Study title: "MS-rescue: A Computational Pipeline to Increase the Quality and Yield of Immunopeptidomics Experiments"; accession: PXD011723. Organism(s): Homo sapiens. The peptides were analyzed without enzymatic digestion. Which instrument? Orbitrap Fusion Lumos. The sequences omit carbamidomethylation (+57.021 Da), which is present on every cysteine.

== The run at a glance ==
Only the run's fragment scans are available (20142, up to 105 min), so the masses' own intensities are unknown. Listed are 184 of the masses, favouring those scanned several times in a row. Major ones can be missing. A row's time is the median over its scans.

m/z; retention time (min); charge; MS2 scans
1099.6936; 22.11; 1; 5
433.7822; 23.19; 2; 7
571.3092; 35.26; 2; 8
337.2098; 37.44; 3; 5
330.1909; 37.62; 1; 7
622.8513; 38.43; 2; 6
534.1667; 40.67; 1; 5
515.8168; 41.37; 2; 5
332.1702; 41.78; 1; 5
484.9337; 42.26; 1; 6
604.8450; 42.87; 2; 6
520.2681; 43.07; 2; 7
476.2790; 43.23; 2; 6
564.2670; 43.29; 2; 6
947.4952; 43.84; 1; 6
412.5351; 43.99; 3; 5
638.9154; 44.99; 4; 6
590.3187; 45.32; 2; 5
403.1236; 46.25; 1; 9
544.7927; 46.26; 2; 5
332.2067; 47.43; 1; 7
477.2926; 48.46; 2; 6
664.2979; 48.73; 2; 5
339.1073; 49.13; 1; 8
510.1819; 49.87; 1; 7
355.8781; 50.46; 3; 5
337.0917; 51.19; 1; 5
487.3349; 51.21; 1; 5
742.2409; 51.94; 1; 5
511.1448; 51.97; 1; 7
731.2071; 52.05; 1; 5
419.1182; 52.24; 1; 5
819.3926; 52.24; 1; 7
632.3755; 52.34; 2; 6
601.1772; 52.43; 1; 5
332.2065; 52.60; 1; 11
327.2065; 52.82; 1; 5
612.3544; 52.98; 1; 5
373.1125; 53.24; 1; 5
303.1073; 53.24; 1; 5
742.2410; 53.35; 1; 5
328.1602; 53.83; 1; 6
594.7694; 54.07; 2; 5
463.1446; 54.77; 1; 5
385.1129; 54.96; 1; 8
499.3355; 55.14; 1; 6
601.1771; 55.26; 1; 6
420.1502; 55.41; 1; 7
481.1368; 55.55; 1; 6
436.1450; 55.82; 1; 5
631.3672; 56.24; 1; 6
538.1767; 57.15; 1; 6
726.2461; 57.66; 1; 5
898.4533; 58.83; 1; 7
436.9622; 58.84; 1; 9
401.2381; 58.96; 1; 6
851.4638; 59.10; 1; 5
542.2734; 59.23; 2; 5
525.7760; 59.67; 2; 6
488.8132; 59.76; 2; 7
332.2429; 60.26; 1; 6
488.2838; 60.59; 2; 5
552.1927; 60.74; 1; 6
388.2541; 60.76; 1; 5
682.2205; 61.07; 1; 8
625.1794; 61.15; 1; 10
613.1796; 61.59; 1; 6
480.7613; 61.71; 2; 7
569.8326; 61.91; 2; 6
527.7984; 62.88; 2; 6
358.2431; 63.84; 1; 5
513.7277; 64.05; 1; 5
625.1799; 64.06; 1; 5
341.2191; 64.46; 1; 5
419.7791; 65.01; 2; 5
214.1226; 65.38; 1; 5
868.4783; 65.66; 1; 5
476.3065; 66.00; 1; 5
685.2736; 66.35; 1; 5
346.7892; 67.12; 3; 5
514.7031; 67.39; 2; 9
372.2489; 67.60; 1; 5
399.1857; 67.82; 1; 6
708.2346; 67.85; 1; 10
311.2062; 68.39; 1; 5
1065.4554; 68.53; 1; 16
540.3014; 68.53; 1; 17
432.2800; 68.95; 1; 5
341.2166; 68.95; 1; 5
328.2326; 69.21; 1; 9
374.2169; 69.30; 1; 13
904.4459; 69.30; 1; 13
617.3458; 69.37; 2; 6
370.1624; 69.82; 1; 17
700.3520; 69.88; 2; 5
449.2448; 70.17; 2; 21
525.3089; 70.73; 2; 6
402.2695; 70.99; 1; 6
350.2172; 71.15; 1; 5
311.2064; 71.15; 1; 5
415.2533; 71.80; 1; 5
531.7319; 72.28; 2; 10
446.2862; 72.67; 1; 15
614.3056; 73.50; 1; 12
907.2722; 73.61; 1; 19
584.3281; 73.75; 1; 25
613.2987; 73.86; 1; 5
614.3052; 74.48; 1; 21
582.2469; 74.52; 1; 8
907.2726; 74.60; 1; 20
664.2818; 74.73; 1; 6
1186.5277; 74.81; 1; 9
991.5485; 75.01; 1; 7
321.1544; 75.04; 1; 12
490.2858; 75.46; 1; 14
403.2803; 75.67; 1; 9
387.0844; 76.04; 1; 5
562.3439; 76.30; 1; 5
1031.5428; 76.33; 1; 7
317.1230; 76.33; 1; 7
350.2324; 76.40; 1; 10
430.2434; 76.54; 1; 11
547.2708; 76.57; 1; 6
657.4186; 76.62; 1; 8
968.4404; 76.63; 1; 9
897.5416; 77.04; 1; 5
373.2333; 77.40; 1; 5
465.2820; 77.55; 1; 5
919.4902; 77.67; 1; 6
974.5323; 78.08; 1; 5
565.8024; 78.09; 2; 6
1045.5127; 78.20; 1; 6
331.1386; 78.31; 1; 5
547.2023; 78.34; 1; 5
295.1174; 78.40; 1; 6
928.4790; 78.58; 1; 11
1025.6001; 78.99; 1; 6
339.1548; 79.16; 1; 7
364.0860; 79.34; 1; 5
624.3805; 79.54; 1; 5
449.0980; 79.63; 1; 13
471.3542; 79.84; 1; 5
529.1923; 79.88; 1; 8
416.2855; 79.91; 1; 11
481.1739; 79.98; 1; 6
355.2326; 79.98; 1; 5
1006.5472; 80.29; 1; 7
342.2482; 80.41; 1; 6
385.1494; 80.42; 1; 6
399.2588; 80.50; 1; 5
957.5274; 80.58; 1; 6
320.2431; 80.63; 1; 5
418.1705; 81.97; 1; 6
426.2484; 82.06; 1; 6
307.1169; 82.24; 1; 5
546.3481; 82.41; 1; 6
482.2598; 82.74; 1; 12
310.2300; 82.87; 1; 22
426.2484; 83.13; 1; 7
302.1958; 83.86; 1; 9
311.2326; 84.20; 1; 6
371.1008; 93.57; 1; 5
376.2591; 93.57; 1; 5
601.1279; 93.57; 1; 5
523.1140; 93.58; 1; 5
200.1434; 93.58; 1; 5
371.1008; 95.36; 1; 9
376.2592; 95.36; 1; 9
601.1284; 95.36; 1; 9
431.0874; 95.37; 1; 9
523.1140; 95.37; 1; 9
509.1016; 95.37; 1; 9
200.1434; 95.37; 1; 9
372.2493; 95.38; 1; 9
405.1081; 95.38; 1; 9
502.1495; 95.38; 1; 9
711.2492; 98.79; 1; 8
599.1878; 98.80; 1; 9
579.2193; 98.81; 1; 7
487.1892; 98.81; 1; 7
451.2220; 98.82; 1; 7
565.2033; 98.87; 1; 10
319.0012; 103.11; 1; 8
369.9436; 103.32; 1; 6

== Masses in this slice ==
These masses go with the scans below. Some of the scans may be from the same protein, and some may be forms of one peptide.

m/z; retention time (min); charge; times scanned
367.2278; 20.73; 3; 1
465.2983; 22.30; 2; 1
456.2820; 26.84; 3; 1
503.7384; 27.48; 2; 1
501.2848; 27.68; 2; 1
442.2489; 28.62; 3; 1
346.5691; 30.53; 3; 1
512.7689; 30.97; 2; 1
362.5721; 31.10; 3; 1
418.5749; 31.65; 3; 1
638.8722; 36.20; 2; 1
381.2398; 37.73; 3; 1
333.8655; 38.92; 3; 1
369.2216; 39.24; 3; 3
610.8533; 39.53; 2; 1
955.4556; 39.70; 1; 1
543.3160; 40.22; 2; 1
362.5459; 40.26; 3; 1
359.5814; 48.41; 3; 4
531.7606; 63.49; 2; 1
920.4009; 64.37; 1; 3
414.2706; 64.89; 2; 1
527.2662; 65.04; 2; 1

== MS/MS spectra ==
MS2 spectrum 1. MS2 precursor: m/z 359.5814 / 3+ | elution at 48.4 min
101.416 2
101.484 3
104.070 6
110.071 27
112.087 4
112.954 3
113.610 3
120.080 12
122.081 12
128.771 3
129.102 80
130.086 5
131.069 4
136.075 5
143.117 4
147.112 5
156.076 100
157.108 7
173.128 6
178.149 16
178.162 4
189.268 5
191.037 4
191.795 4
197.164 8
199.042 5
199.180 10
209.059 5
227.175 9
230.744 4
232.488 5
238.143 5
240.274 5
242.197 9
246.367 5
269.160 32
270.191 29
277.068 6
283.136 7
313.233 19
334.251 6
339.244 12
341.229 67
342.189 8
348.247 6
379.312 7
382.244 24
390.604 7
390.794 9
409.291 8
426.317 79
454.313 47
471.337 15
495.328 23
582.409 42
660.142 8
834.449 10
Best match: RIAIKILIH (prob. 99%)
Source protein: Sodium channel protein type 8 subunit alpha (SCN8A, Q9UQD0)
Peak identities: 110.071 is Imm-H, 112.087 is Imm-R-NH3, 156.076 is y1, 199.180 is internal IL-CO, 227.175 is internal IL, 242.197 is a2, 269.160 is y2, 270.191 is b2, 313.233 is a3, 339.244 is b6-H2O(2+), 341.229 is b3, 348.247 is b6(2+), 382.244 is y3, 426.317 is a4, 454.313 is b4, 495.328 is y4, 582.409 is b5

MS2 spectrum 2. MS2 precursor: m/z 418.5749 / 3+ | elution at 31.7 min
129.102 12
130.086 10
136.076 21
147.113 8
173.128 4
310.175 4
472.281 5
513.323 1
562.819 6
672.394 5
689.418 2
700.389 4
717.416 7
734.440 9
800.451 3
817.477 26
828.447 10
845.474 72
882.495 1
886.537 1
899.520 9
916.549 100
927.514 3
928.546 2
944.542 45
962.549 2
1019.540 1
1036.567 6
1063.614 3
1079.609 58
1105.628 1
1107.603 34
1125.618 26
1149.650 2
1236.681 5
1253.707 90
Best match: SIRRGFQVYK (prob. 99%)
Source protein: Cytochrome c1, heme protein, mitochondrial (CYC1, P08574)
Peak identities: 129.102 is y1-H2O, 130.086 is y1-NH3, 136.076 is Imm-Y, 147.113 is y1, 173.128 is a2, 310.175 is y2, 513.323 is b4, 689.418 is a6, 700.389 is b6-NH3, 717.416 is b6, 817.477 is a7, 828.447 is b7-NH3, 845.474 is b7, 916.549 is a8, 927.514 is b8-NH3, 944.542 is b8, 1036.567 is y8-NH3, 1079.609 is a9, 1107.603 is b9, 1149.650 is y9-NH3, 1253.707 is p

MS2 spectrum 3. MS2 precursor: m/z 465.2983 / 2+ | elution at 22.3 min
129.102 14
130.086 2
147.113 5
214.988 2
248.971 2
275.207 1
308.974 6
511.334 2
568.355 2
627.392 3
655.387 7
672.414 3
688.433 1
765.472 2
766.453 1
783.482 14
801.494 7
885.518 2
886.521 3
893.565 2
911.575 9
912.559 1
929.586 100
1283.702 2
Best match: RIGIAGSKK (prob. 95%)
Source protein: Nuclear factor of activated T-cells 5 (NFAT5, O94916)
Peak identities: 129.102 is y1-H2O, 130.086 is y1-NH3, 147.113 is y1, 275.207 is y2, 511.334 is b5, 568.355 is b6, 627.392 is a7, 655.387 is b7, 765.472 is b8-H2O, 766.453 is b8-NH3, 783.482 is b8, 929.586 is p

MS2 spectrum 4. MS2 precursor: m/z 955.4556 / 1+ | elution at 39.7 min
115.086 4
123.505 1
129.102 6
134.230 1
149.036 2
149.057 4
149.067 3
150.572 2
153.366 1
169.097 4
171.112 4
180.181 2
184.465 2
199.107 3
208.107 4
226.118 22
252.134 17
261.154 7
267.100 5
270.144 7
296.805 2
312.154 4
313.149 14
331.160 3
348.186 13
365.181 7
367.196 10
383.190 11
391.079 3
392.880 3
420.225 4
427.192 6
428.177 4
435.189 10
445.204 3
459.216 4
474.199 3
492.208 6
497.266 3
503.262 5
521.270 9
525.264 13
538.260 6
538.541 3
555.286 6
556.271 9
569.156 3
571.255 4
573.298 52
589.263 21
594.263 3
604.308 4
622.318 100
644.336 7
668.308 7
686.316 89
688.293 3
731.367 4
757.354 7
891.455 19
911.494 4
Best match: TPAPPGPATM[Oxidation] (prob. 99%)
Source protein: Non-POU domain-containing octamer-binding protein (NONO, Q15233)
Peak identities: 171.112 is a2, 199.107 is b2, 226.118 is internal GPA, 252.134 is internal PPG, 267.100 is y2, 270.144 is b3, 367.196 is b4, 420.225 is internal PAPPG, 435.189 is y4, 474.199 is y5-H2O, 492.208 is y5, 503.262 is b6-H2O, 521.270 is b6, 525.264 is y6-CH4SO, 571.255 is y6-H2O, 589.263 is y6, 622.318 is y7-CH4SO, 668.308 is y7-H2O, 686.316 is y7, 757.354 is y8, 891.455 is p-CH4SO

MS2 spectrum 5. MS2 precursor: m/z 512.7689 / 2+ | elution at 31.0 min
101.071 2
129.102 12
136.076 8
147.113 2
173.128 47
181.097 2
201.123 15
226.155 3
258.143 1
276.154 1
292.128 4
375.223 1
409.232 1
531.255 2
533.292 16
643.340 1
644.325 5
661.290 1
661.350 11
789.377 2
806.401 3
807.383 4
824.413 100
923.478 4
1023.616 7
Best match: TVYQGTVEK (prob. 99%)
Source protein: Protein SIX6OS1 (SIX6OS1, Q8N1H7)
Peak identities: 101.071 is Imm-Q, 129.102 is y1-H2O, 136.076 is Imm-Y, 147.113 is y1, 173.128 is a2, 201.123 is b2, 258.143 is y2-H2O, 276.154 is y2, 292.128 is internal YQ, 375.223 is y3, 531.255 is b5-H2O, 533.292 is y5, 643.340 is y6-H2O, 644.325 is y6-NH3, 661.350 is y6, 806.401 is y7-H2O, 807.383 is y7-NH3, 824.413 is y7, 923.478 is y8

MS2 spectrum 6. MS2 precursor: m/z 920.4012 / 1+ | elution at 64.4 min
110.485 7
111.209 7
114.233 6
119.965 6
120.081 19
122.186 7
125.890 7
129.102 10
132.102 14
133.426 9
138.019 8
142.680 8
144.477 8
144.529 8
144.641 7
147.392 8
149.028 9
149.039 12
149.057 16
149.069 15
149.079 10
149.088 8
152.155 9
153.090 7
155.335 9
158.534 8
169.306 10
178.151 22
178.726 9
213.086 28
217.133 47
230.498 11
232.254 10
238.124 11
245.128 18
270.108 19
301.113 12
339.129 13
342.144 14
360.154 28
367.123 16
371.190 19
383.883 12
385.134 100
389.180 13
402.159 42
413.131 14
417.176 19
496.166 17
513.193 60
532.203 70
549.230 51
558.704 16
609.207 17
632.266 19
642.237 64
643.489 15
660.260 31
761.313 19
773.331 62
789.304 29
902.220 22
Best match: FPDGDQEL (prob. 99%)
Source protein: Probable RNA-binding protein 23 (RBM23, Q86U06)
Peak identities: 120.081 is Imm-F, 132.102 is y1, 217.133 is a2, 245.128 is b2, 270.108 is internal PDG, 301.113 is internal GDQ, 360.154 is b3, 371.190 is y3-H2O, 385.134 is internal PDGD, 389.180 is a4, 417.176 is b4, 513.193 is internal PDGDQ, 532.203 is b5, 632.266 is a6, 642.237 is internal PDGDQE, 660.260 is b6, 761.313 is a7, 773.331 is y7, 789.304 is b7

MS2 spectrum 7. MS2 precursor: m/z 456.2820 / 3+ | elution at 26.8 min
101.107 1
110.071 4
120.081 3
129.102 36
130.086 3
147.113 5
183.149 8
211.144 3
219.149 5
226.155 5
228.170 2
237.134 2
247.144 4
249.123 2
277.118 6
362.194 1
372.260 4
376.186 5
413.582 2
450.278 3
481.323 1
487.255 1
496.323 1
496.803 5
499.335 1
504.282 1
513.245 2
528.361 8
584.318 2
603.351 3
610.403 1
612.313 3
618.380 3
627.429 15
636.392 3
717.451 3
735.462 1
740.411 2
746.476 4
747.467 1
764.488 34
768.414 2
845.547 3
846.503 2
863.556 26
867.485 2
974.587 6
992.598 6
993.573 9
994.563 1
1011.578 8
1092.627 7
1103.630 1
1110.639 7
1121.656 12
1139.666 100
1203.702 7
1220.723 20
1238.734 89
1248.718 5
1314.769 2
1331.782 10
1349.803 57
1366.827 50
Best match: KVFEVHVRPKK (prob. 99%)
Source protein: Intercellular adhesion molecule 2 (ICAM2, P13598)
Peak identities: 101.107 is a1, 110.071 is Imm-H, 120.081 is Imm-F, 129.102 is y1-H2O, 130.086 is y1-NH3, 147.113 is y1, 211.144 is b2-NH3, 219.149 is internal VF-CO, 226.155 is internal PK, 228.170 is b2, 237.134 is internal VH, 247.144 is internal VF, 249.123 is internal FE-CO, 277.118 is internal FE, 362.194 is b6-NH3(2+), 372.260 is y3, 376.186 is internal VFE, 413.582 is y10(3+), 450.278 is p-H2O(3+), 481.323 is internal VRPK, 487.255 is b4-NH3, 496.803 is y8(2+), 504.282 is b4, 513.245 is internal FEVH, 528.361 is y4, 603.351 is b5, 610.403 is y5-NH3, 627.429 is y5, 740.411 is b6, 747.467 is y6-NH3, 764.488 is y6, 863.556 is y7, 974.587 is y8-H2O, 992.598 is y8, 1092.627 is b9, 1121.656 is y9-H2O, 1139.666 is y9, 1203.702 is b10-NH3, 1220.723 is b10, 1238.734 is y10, 1366.827 is p

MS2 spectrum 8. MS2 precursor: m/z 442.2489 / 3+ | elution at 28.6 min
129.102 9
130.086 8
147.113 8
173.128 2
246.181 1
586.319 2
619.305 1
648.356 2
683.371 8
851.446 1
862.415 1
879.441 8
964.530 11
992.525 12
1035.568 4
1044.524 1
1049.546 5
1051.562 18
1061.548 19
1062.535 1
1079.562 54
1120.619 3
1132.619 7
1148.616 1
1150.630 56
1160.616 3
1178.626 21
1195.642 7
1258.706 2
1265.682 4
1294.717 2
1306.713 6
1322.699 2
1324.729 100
Best match: RTFSRSGSISVK (prob. 90%)
Source protein: Arginine/serine-rich protein PNISR (PNISR, Q8TF01)
Peak identities: 129.102 is y1-H2O, 130.086 is y1-NH3, 147.113 is y1, 246.181 is y2, 648.356 is b5, 851.446 is a8, 862.415 is b8-NH3, 879.441 is b8, 964.530 is a9, 992.525 is b9, 1051.562 is a10, 1061.548 is b10-H2O, 1062.535 is b10-NH3, 1079.562 is b10, 1150.630 is y11-H2O, 1160.616 is b11-H2O, 1178.626 is b11, 1324.729 is p

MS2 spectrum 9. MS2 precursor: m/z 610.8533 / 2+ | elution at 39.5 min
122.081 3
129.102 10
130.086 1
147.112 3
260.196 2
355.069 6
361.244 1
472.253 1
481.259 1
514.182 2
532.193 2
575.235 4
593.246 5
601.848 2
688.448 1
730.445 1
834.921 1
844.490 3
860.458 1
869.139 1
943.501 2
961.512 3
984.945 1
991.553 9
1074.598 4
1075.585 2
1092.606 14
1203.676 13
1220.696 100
Best match: KTFNQQLTLK (prob. 99%)
Source protein: Zinc finger protein 761 (ZNF761, Q86XN6)
Peak identities: 129.102 is y1-H2O, 130.086 is y1-NH3, 147.112 is y1, 260.196 is y2, 361.244 is y3, 472.253 is b8-H2O(2+), 481.259 is b8(2+), 601.848 is p-H2O(2+), 730.445 is y6, 844.490 is y7, 860.458 is b7, 943.501 is b8-H2O, 961.512 is b8, 991.553 is y8, 1074.598 is b9, 1075.585 is y9-NH3, 1092.606 is y9, 1220.696 is p

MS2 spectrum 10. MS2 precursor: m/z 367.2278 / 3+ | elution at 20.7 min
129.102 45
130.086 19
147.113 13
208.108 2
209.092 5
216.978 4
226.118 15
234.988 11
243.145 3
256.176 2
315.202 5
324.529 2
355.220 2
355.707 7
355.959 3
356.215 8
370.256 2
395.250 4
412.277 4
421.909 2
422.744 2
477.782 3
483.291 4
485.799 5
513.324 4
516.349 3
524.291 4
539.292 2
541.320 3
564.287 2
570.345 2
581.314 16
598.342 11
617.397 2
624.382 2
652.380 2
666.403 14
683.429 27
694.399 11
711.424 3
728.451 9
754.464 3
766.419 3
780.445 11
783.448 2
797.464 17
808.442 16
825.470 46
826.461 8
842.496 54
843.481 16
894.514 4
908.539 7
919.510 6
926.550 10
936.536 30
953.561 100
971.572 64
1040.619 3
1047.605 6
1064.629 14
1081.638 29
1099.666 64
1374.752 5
Best match: RVREGINKK (prob. 99%)
Source protein: Regulator of G-protein signaling 19 (RGS19, P49795)
Peak identities: 129.102 is y1-H2O, 130.086 is y1-NH3, 147.113 is y1, 256.176 is b2, 356.215 is b6(2+), 395.250 is b3-NH3, 412.277 is b3, 513.324 is a4, 524.291 is b4-NH3, 541.320 is b4, 570.345 is a5, 581.314 is b5-NH3, 598.342 is b5, 683.429 is a6, 694.399 is b6-NH3, 711.424 is b6, 808.442 is b7-NH3, 825.470 is b7, 936.536 is b8-NH3, 953.561 is b8, 1099.666 is p

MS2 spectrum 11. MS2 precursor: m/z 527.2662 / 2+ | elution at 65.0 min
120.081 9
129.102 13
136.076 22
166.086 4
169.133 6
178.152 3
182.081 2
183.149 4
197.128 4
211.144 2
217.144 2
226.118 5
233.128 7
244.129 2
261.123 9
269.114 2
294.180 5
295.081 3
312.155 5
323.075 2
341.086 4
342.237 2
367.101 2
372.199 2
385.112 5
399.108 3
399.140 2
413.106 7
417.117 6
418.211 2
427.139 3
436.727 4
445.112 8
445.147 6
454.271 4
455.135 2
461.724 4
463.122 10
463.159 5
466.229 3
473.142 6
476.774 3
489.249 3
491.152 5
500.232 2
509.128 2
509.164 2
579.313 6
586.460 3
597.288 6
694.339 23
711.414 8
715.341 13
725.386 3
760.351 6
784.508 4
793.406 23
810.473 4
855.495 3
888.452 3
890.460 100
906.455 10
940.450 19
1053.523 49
Best match: YPVDLGDKF (prob. 99%)
Source protein: DNA-directed RNA polymerases I, II, and III subunit RPABC3 (POLR2H, P52434)
Peak identities: 120.081 is Imm-F, 136.076 is Imm-Y, 166.086 is y1, 169.133 is internal PV-CO, 197.128 is internal PV, 233.128 is a2, 244.129 is internal DK, 261.123 is b2, 294.180 is y2, 312.155 is internal PVD, 436.727 is y8-H2O(2+), 466.229 is y4, 579.313 is y5, 597.288 is internal PVDLGD, 694.339 is y6, 760.351 is b7, 793.406 is y7, 888.452 is b8, 890.460 is y8, 1053.523 is p

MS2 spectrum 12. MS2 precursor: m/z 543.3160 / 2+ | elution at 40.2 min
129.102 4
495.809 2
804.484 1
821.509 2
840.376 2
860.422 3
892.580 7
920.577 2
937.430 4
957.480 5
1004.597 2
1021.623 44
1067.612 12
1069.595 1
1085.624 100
Best match: RPRLALNVM[Oxidation] (prob. 90%)
Source protein: Lipid scramblase CLPTM1L (CLPTM1L, Q96KA5)
Peak identities: 804.484 is b7-NH3, 821.509 is b7, 892.580 is a8, 920.577 is b8, 1085.624 is p

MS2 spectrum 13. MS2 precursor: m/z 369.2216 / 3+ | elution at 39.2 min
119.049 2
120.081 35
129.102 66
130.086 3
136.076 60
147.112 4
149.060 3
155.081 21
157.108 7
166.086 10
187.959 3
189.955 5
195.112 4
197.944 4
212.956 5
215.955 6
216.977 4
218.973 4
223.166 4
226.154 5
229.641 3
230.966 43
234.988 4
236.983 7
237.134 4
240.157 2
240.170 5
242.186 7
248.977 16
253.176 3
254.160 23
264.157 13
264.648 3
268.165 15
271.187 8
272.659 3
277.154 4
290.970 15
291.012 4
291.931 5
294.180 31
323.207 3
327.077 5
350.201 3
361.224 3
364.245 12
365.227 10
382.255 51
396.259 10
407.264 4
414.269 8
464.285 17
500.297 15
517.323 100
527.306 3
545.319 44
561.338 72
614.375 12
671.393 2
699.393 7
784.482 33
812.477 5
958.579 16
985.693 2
Best match: RPKYPGIKF (prob. 99%)
Source protein: Mitogen-activated protein kinase 9 (MAPK9, P45984)
Peak identities: 120.081 is Imm-F, 136.076 is Imm-Y, 155.081 is internal PG, 166.086 is y1, 226.154 is internal PK, 237.134 is b2-NH3, 242.186 is internal IK, 254.160 is b2, 264.157 is b4-H2O(2+), 264.648 is b4-NH3(2+), 268.165 is internal PGI, 272.659 is y5-NH3(2+), 277.154 is y2-NH3, 294.180 is y2, 350.201 is b6(2+), 364.245 is b3-H2O, 365.227 is b3-NH3, 382.255 is b3, 396.259 is internal PGIK, 407.264 is y3, 464.285 is y4, 517.323 is a4, 527.306 is b4-H2O, 545.319 is b4, 561.338 is y5, 671.393 is a6, 699.393 is b6, 784.482 is a7, 812.477 is b7

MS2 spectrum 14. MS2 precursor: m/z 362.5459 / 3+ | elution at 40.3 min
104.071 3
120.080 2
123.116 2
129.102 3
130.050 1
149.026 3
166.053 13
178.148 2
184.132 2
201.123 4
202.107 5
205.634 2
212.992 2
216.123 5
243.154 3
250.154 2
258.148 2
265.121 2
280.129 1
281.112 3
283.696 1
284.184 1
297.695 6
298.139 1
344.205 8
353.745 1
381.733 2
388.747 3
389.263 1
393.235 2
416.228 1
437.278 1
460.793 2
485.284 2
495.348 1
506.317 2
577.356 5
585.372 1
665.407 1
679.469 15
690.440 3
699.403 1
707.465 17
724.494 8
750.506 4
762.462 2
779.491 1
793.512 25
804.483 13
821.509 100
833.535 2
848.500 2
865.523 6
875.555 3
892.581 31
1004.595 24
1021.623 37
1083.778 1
Best match: RPRLALNVM[Oxidation] (prob. 99%)
Source protein: Lipid scramblase CLPTM1L (CLPTM1L, Q96KA5)
Peak identities: 166.053 is y1, 201.123 is y2-CH4SO, 205.634 is b3(2+), 265.121 is y2, 297.695 is b5(2+), 393.235 is b3-NH3, 460.793 is b8(2+), 506.317 is b4-NH3, 577.356 is b5-NH3, 665.407 is internal PRLALN, 679.469 is a6, 690.440 is b6-NH3, 707.465 is b6, 793.512 is a7, 804.483 is b7-NH3, 821.509 is b7, 865.523 is y8-CH4SO

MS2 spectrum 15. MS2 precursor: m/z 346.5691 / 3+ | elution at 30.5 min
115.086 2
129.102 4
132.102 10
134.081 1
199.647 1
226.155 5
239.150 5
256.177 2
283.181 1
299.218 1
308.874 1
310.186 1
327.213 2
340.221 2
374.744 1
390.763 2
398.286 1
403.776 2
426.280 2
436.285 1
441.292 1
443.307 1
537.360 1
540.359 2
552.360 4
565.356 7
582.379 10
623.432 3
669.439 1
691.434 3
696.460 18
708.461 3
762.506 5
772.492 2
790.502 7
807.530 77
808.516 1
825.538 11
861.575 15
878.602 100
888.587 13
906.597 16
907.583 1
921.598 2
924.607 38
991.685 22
Best match: VRAVRPKVL (prob. 99%)
Source protein: Large ribosomal subunit protein eL34 (RPL34, P49207)
Peak identities: 132.102 is y1, 239.150 is b2-NH3, 256.177 is b2, 283.181 is b5-NH3(2+), 299.218 is a3, 310.186 is b3-NH3, 327.213 is b3, 340.221 is b6(2+), 398.286 is a4, 426.280 is b4, 565.356 is b5-NH3, 582.379 is b5, 790.502 is b7-NH3, 807.530 is b7, 878.602 is a8, 888.587 is b8-H2O, 906.597 is b8, 921.598 is y8-NH3

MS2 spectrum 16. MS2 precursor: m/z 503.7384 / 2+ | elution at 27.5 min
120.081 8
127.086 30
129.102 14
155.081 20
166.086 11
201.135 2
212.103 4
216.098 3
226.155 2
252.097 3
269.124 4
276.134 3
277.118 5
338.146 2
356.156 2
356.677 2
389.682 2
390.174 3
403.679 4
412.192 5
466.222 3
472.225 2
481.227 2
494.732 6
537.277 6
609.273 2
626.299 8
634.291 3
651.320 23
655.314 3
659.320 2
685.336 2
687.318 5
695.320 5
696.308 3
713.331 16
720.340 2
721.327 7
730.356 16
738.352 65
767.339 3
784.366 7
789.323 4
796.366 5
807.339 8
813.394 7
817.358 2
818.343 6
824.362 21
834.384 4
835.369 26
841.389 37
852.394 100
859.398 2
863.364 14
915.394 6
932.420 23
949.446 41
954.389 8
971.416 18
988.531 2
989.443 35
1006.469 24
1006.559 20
Best match: GPNSNRSQF (prob. 99%)
Source protein: RING-type E3 ubiquitin-protein ligase PPIL2 (PPIL2, Q13356)
Peak identities: 120.081 is Imm-F, 127.086 is a2, 155.081 is b2, 166.086 is y1, 212.103 is internal PN, 216.098 is internal SQ, 252.097 is b3-NH3, 269.124 is b3, 276.134 is y2-H2O, 277.118 is y2-NH3, 338.146 is b4-H2O, 356.156 is b4, 412.192 is b8-H2O(2+), 466.222 is y8-H2O(2+), 472.225 is internal NSNR, 494.732 is p-H2O(2+), 537.277 is y4, 609.273 is b6-NH3, 626.299 is b6, 634.291 is y5-NH3, 651.320 is y5, 685.336 is a7, 695.320 is b7-H2O, 696.308 is b7-NH3, 713.331 is b7, 720.340 is y6-H2O, 721.327 is y6-NH3, 738.352 is y6, 813.394 is a8, 824.362 is b8-NH3, 834.384 is y7-H2O, 835.369 is y7-NH3, 841.389 is b8, 852.394 is y7, 932.420 is y8-NH3, 949.446 is y8, 1006.469 is p

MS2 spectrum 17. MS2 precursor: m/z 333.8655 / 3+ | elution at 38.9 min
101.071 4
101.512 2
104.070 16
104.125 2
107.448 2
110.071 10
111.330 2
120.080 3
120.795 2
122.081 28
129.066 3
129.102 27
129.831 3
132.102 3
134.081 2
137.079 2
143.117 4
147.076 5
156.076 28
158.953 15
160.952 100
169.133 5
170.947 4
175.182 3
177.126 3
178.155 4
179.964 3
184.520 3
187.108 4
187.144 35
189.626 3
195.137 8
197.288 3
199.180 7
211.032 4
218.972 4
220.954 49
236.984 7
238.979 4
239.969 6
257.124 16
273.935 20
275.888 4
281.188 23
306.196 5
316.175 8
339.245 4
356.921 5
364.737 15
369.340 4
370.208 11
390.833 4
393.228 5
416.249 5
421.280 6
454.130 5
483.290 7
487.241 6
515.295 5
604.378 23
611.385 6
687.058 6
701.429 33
Best match: TLSSKLLTH (prob. 99%)
Source protein: T-complex protein 1 subunit beta (CCT2, P78371)
Peak identities: 110.071 is Imm-H, 129.066 is y2(2+), 156.076 is y1, 187.144 is a2, 257.124 is y2, 306.196 is y5(2+), 370.208 is y3, 393.228 is y7(2+), 483.290 is y4, 611.385 is y5

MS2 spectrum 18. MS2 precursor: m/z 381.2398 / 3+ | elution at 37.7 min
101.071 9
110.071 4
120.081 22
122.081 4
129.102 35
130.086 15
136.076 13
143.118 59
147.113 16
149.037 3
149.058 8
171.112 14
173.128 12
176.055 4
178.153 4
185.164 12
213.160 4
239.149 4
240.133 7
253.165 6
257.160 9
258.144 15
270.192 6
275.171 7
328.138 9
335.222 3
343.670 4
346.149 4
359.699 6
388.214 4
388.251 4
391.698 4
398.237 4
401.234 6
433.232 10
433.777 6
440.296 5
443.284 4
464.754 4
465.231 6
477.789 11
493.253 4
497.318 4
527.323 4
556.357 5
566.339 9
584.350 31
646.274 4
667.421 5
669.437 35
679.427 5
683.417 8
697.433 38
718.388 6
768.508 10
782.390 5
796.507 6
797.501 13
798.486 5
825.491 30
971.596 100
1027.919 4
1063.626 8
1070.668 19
Best match: AVLRVAGSLQK (prob. 99%)
Source protein: Charged multivesicular body protein 3 (CHMP3, Q9Y3E7)
Peak identities: 101.071 is Imm-Q, 129.102 is y1-H2O, 130.086 is y1-NH3, 143.118 is a2, 147.113 is y1, 171.112 is b2, 257.160 is y2-H2O, 258.144 is y2-NH3, 275.171 is y2, 388.251 is y3, 440.296 is b4, 477.789 is y9-NH3(2+), 527.323 is y10-NH3(2+), 667.421 is b7, 971.596 is y9, 1070.668 is y10

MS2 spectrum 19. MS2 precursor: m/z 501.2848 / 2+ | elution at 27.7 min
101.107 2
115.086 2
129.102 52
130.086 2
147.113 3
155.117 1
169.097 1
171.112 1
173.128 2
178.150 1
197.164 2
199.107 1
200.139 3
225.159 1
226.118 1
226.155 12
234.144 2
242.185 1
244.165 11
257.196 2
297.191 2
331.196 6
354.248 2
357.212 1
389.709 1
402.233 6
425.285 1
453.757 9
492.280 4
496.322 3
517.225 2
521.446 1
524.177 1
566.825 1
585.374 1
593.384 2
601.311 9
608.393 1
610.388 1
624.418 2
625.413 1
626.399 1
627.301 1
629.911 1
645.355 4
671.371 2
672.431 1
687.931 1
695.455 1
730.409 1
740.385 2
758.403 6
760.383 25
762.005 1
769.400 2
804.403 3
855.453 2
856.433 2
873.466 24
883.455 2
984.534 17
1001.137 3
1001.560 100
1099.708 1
Best match: KIDSNISPK (prob. 55%) or KLDSQVSPK (prob. 40%)
The fragments do not clearly separate these candidates.
Source protein: ESF1 homolog (ESF1, Q9H501), if the peptide is right
Peak identities (first sequence): 101.107 is a1, 129.102 is y1-H2O, 130.086 is y1-NH3, 147.113 is y1, 225.159 is b2-NH3, 226.155 is y2-H2O, 242.185 is b2, 244.165 is y2, 331.196 is y3, 357.212 is b3, 492.280 is p-H2O(2+), 645.355 is y6, 671.371 is b6, 730.409 is a7, 740.385 is b7-H2O, 758.403 is b7, 760.383 is y7, 855.453 is b8, 856.433 is y8-NH3, 873.466 is y8, 1001.560 is p

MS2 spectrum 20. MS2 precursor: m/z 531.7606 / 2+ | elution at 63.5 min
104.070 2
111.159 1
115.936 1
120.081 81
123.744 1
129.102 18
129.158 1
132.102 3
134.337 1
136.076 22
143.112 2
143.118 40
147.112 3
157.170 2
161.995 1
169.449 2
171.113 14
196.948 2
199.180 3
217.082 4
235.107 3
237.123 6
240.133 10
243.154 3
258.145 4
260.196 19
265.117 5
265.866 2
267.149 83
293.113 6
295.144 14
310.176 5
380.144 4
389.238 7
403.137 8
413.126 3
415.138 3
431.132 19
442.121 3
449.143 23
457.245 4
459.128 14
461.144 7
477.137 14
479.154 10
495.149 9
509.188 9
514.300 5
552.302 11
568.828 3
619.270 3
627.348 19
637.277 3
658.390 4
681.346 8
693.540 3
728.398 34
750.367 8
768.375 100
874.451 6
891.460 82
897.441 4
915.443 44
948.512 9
Best match: FFSEYEKL (prob. 99%)
Source protein: Calcium-binding protein 39 (CAB39, Q9Y376)
Peak identities: 120.081 is Imm-F, 132.102 is y1, 136.076 is Imm-Y, 217.082 is internal SE, 235.107 is internal FS, 240.133 is internal EK-H2O, 258.145 is internal EK, 260.196 is y2, 265.117 is internal EY-CO, 267.149 is a2, 293.113 is internal EY, 295.144 is b2, 380.144 is internal SEY, 389.238 is y3, 509.188 is internal SEYE, 552.302 is y4, 681.346 is y5, 750.367 is y6-H2O, 768.375 is y6, 897.441 is y7-H2O, 915.443 is y7
Apparently also in the isolation window: AVYTGLFYK [z=2] - 147.112 is y1, 171.113 is b2, 310.176 is y2, 457.245 is y3, 627.348 is y5, 728.398 is y6, 891.460 is y7

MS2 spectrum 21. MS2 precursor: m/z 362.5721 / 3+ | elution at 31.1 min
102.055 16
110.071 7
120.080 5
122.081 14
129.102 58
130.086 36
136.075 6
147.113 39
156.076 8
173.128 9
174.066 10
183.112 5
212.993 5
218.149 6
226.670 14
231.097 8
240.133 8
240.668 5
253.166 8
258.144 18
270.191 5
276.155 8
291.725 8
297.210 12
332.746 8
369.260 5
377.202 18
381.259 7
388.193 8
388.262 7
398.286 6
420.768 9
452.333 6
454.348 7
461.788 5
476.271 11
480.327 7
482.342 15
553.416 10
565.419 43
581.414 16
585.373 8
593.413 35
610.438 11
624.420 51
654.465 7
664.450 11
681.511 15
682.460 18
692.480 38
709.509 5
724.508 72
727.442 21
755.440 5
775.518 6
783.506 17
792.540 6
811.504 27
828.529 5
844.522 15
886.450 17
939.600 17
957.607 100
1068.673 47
Best match: KLRVLVTEK (prob. 99%)
Source protein: Golgin subfamily A member 2 (GOLGA2, Q08379)
Peak identities: 102.055 is Imm-E, 129.102 is y1-H2O, 130.086 is y1-NH3, 147.113 is y1, 240.668 is b4-NH3(2+), 258.144 is y2-H2O, 276.155 is y2, 297.210 is b5-NH3(2+), 369.260 is internal LRV, 377.202 is y3, 381.259 is b3-NH3, 398.286 is b3, 461.788 is b8-NH3(2+), 476.271 is y4, 480.327 is b4-NH3, 482.342 is internal LRVL, 593.413 is b5-NH3, 610.438 is b5, 681.511 is a6, 692.480 is b6-NH3, 709.509 is b6, 792.540 is b7-H2O, 844.522 is y7, 939.600 is b8, 957.607 is y8

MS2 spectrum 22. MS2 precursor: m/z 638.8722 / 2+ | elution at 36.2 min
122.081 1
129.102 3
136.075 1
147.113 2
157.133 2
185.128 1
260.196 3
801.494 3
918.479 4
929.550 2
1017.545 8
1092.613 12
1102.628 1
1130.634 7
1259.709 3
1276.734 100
Best match: ALYQSQRAVLK (prob. 99%)
Source protein: Golgin subfamily A member 2 (GOLGA2, Q08379)
Peak identities: 129.102 is y1-H2O, 136.075 is Imm-Y, 147.113 is y1, 157.133 is a2, 185.128 is b2, 260.196 is y2, 801.494 is y7, 918.479 is b8, 929.550 is y8, 1017.545 is b9, 1092.613 is y9, 1102.628 is a10, 1130.634 is b10, 1276.734 is p

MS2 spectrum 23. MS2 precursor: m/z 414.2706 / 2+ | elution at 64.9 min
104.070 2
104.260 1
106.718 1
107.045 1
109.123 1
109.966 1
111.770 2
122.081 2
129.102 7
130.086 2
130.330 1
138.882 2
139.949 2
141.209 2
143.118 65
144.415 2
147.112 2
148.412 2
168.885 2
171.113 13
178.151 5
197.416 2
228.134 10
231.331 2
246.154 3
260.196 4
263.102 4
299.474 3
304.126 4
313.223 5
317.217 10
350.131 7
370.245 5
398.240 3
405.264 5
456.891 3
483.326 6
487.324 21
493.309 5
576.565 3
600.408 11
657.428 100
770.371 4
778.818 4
Best match: GLGLGLGLK (prob. 99%)
Source protein: RNA-binding protein 42 (RBM42, Q9BTD8)
Peak identities: 129.102 is y1-H2O, 130.086 is y1-NH3, 143.118 is a2, 147.112 is y1, 171.113 is b2, 228.134 is b3, 260.196 is y2, 317.217 is y3, 370.245 is a5, 398.240 is b5, 405.264 is p-H2O(2+), 487.324 is y5, 493.309 is b6-H2O, 600.408 is y6, 657.428 is y7

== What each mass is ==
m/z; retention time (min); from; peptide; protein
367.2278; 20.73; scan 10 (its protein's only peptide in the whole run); RVREGINKK; RGS19 (rests on one peptide)
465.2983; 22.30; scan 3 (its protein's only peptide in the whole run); RIGIAGSKK; NFAT5 (rests on one peptide)
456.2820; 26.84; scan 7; KVFEVHVRPKK; ICAM2
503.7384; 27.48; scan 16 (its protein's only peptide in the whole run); GPNSNRSQF; PPIL2 (rests on one peptide)
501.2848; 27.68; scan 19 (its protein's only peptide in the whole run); KIDSNISPK (uncertain); ESF1, if the peptide is right (rests on one peptide)
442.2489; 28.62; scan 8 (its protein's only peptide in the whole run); RTFSRSGSISVK; PNISR (rests on one peptide)
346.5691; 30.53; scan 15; VRAVRPKVL; RPL34
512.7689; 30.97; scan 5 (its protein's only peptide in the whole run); TVYQGTVEK; SIX6OS1 (rests on one peptide)
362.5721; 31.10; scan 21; KLRVLVTEK; GOLGA2
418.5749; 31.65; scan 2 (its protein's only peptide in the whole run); SIRRGFQVYK; CYC1 (rests on one peptide)
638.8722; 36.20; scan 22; ALYQSQRAVLK; GOLGA2
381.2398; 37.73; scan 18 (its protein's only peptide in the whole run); AVLRVAGSLQK; CHMP3 (rests on one peptide)
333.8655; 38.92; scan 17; TLSSKLLTH; CCT2
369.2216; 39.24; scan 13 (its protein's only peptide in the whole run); RPKYPGIKF; MAPK9 (rests on one peptide)
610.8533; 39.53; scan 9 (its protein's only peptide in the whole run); KTFNQQLTLK; ZNF761 (rests on one peptide)
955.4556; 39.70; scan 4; TPAPPGPATM[Oxidation]; NONO
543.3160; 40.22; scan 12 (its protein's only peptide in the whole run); RPRLALNVM[Oxidation]; CLPTM1L (rests on one peptide)
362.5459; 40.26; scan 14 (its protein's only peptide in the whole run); RPRLALNVM[Oxidation]; CLPTM1L (rests on one peptide)
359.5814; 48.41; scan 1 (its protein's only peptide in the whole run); RIAIKILIH; SCN8A (rests on one peptide)
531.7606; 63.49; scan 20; FFSEYEKL; CAB39
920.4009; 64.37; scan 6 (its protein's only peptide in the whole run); FPDGDQEL; RBM23 (rests on one peptide)
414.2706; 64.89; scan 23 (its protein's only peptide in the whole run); GLGLGLGLK; RBM42 (rests on one peptide)
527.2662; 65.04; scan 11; YPVDLGDKF; POLR2H

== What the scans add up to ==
- Scans 21 and 22: 2 peptides of Golgin subfamily A member 2 (GOLGA2, Q08379). These scans cover residues 320-328 and 848-858 of its 1002 residues.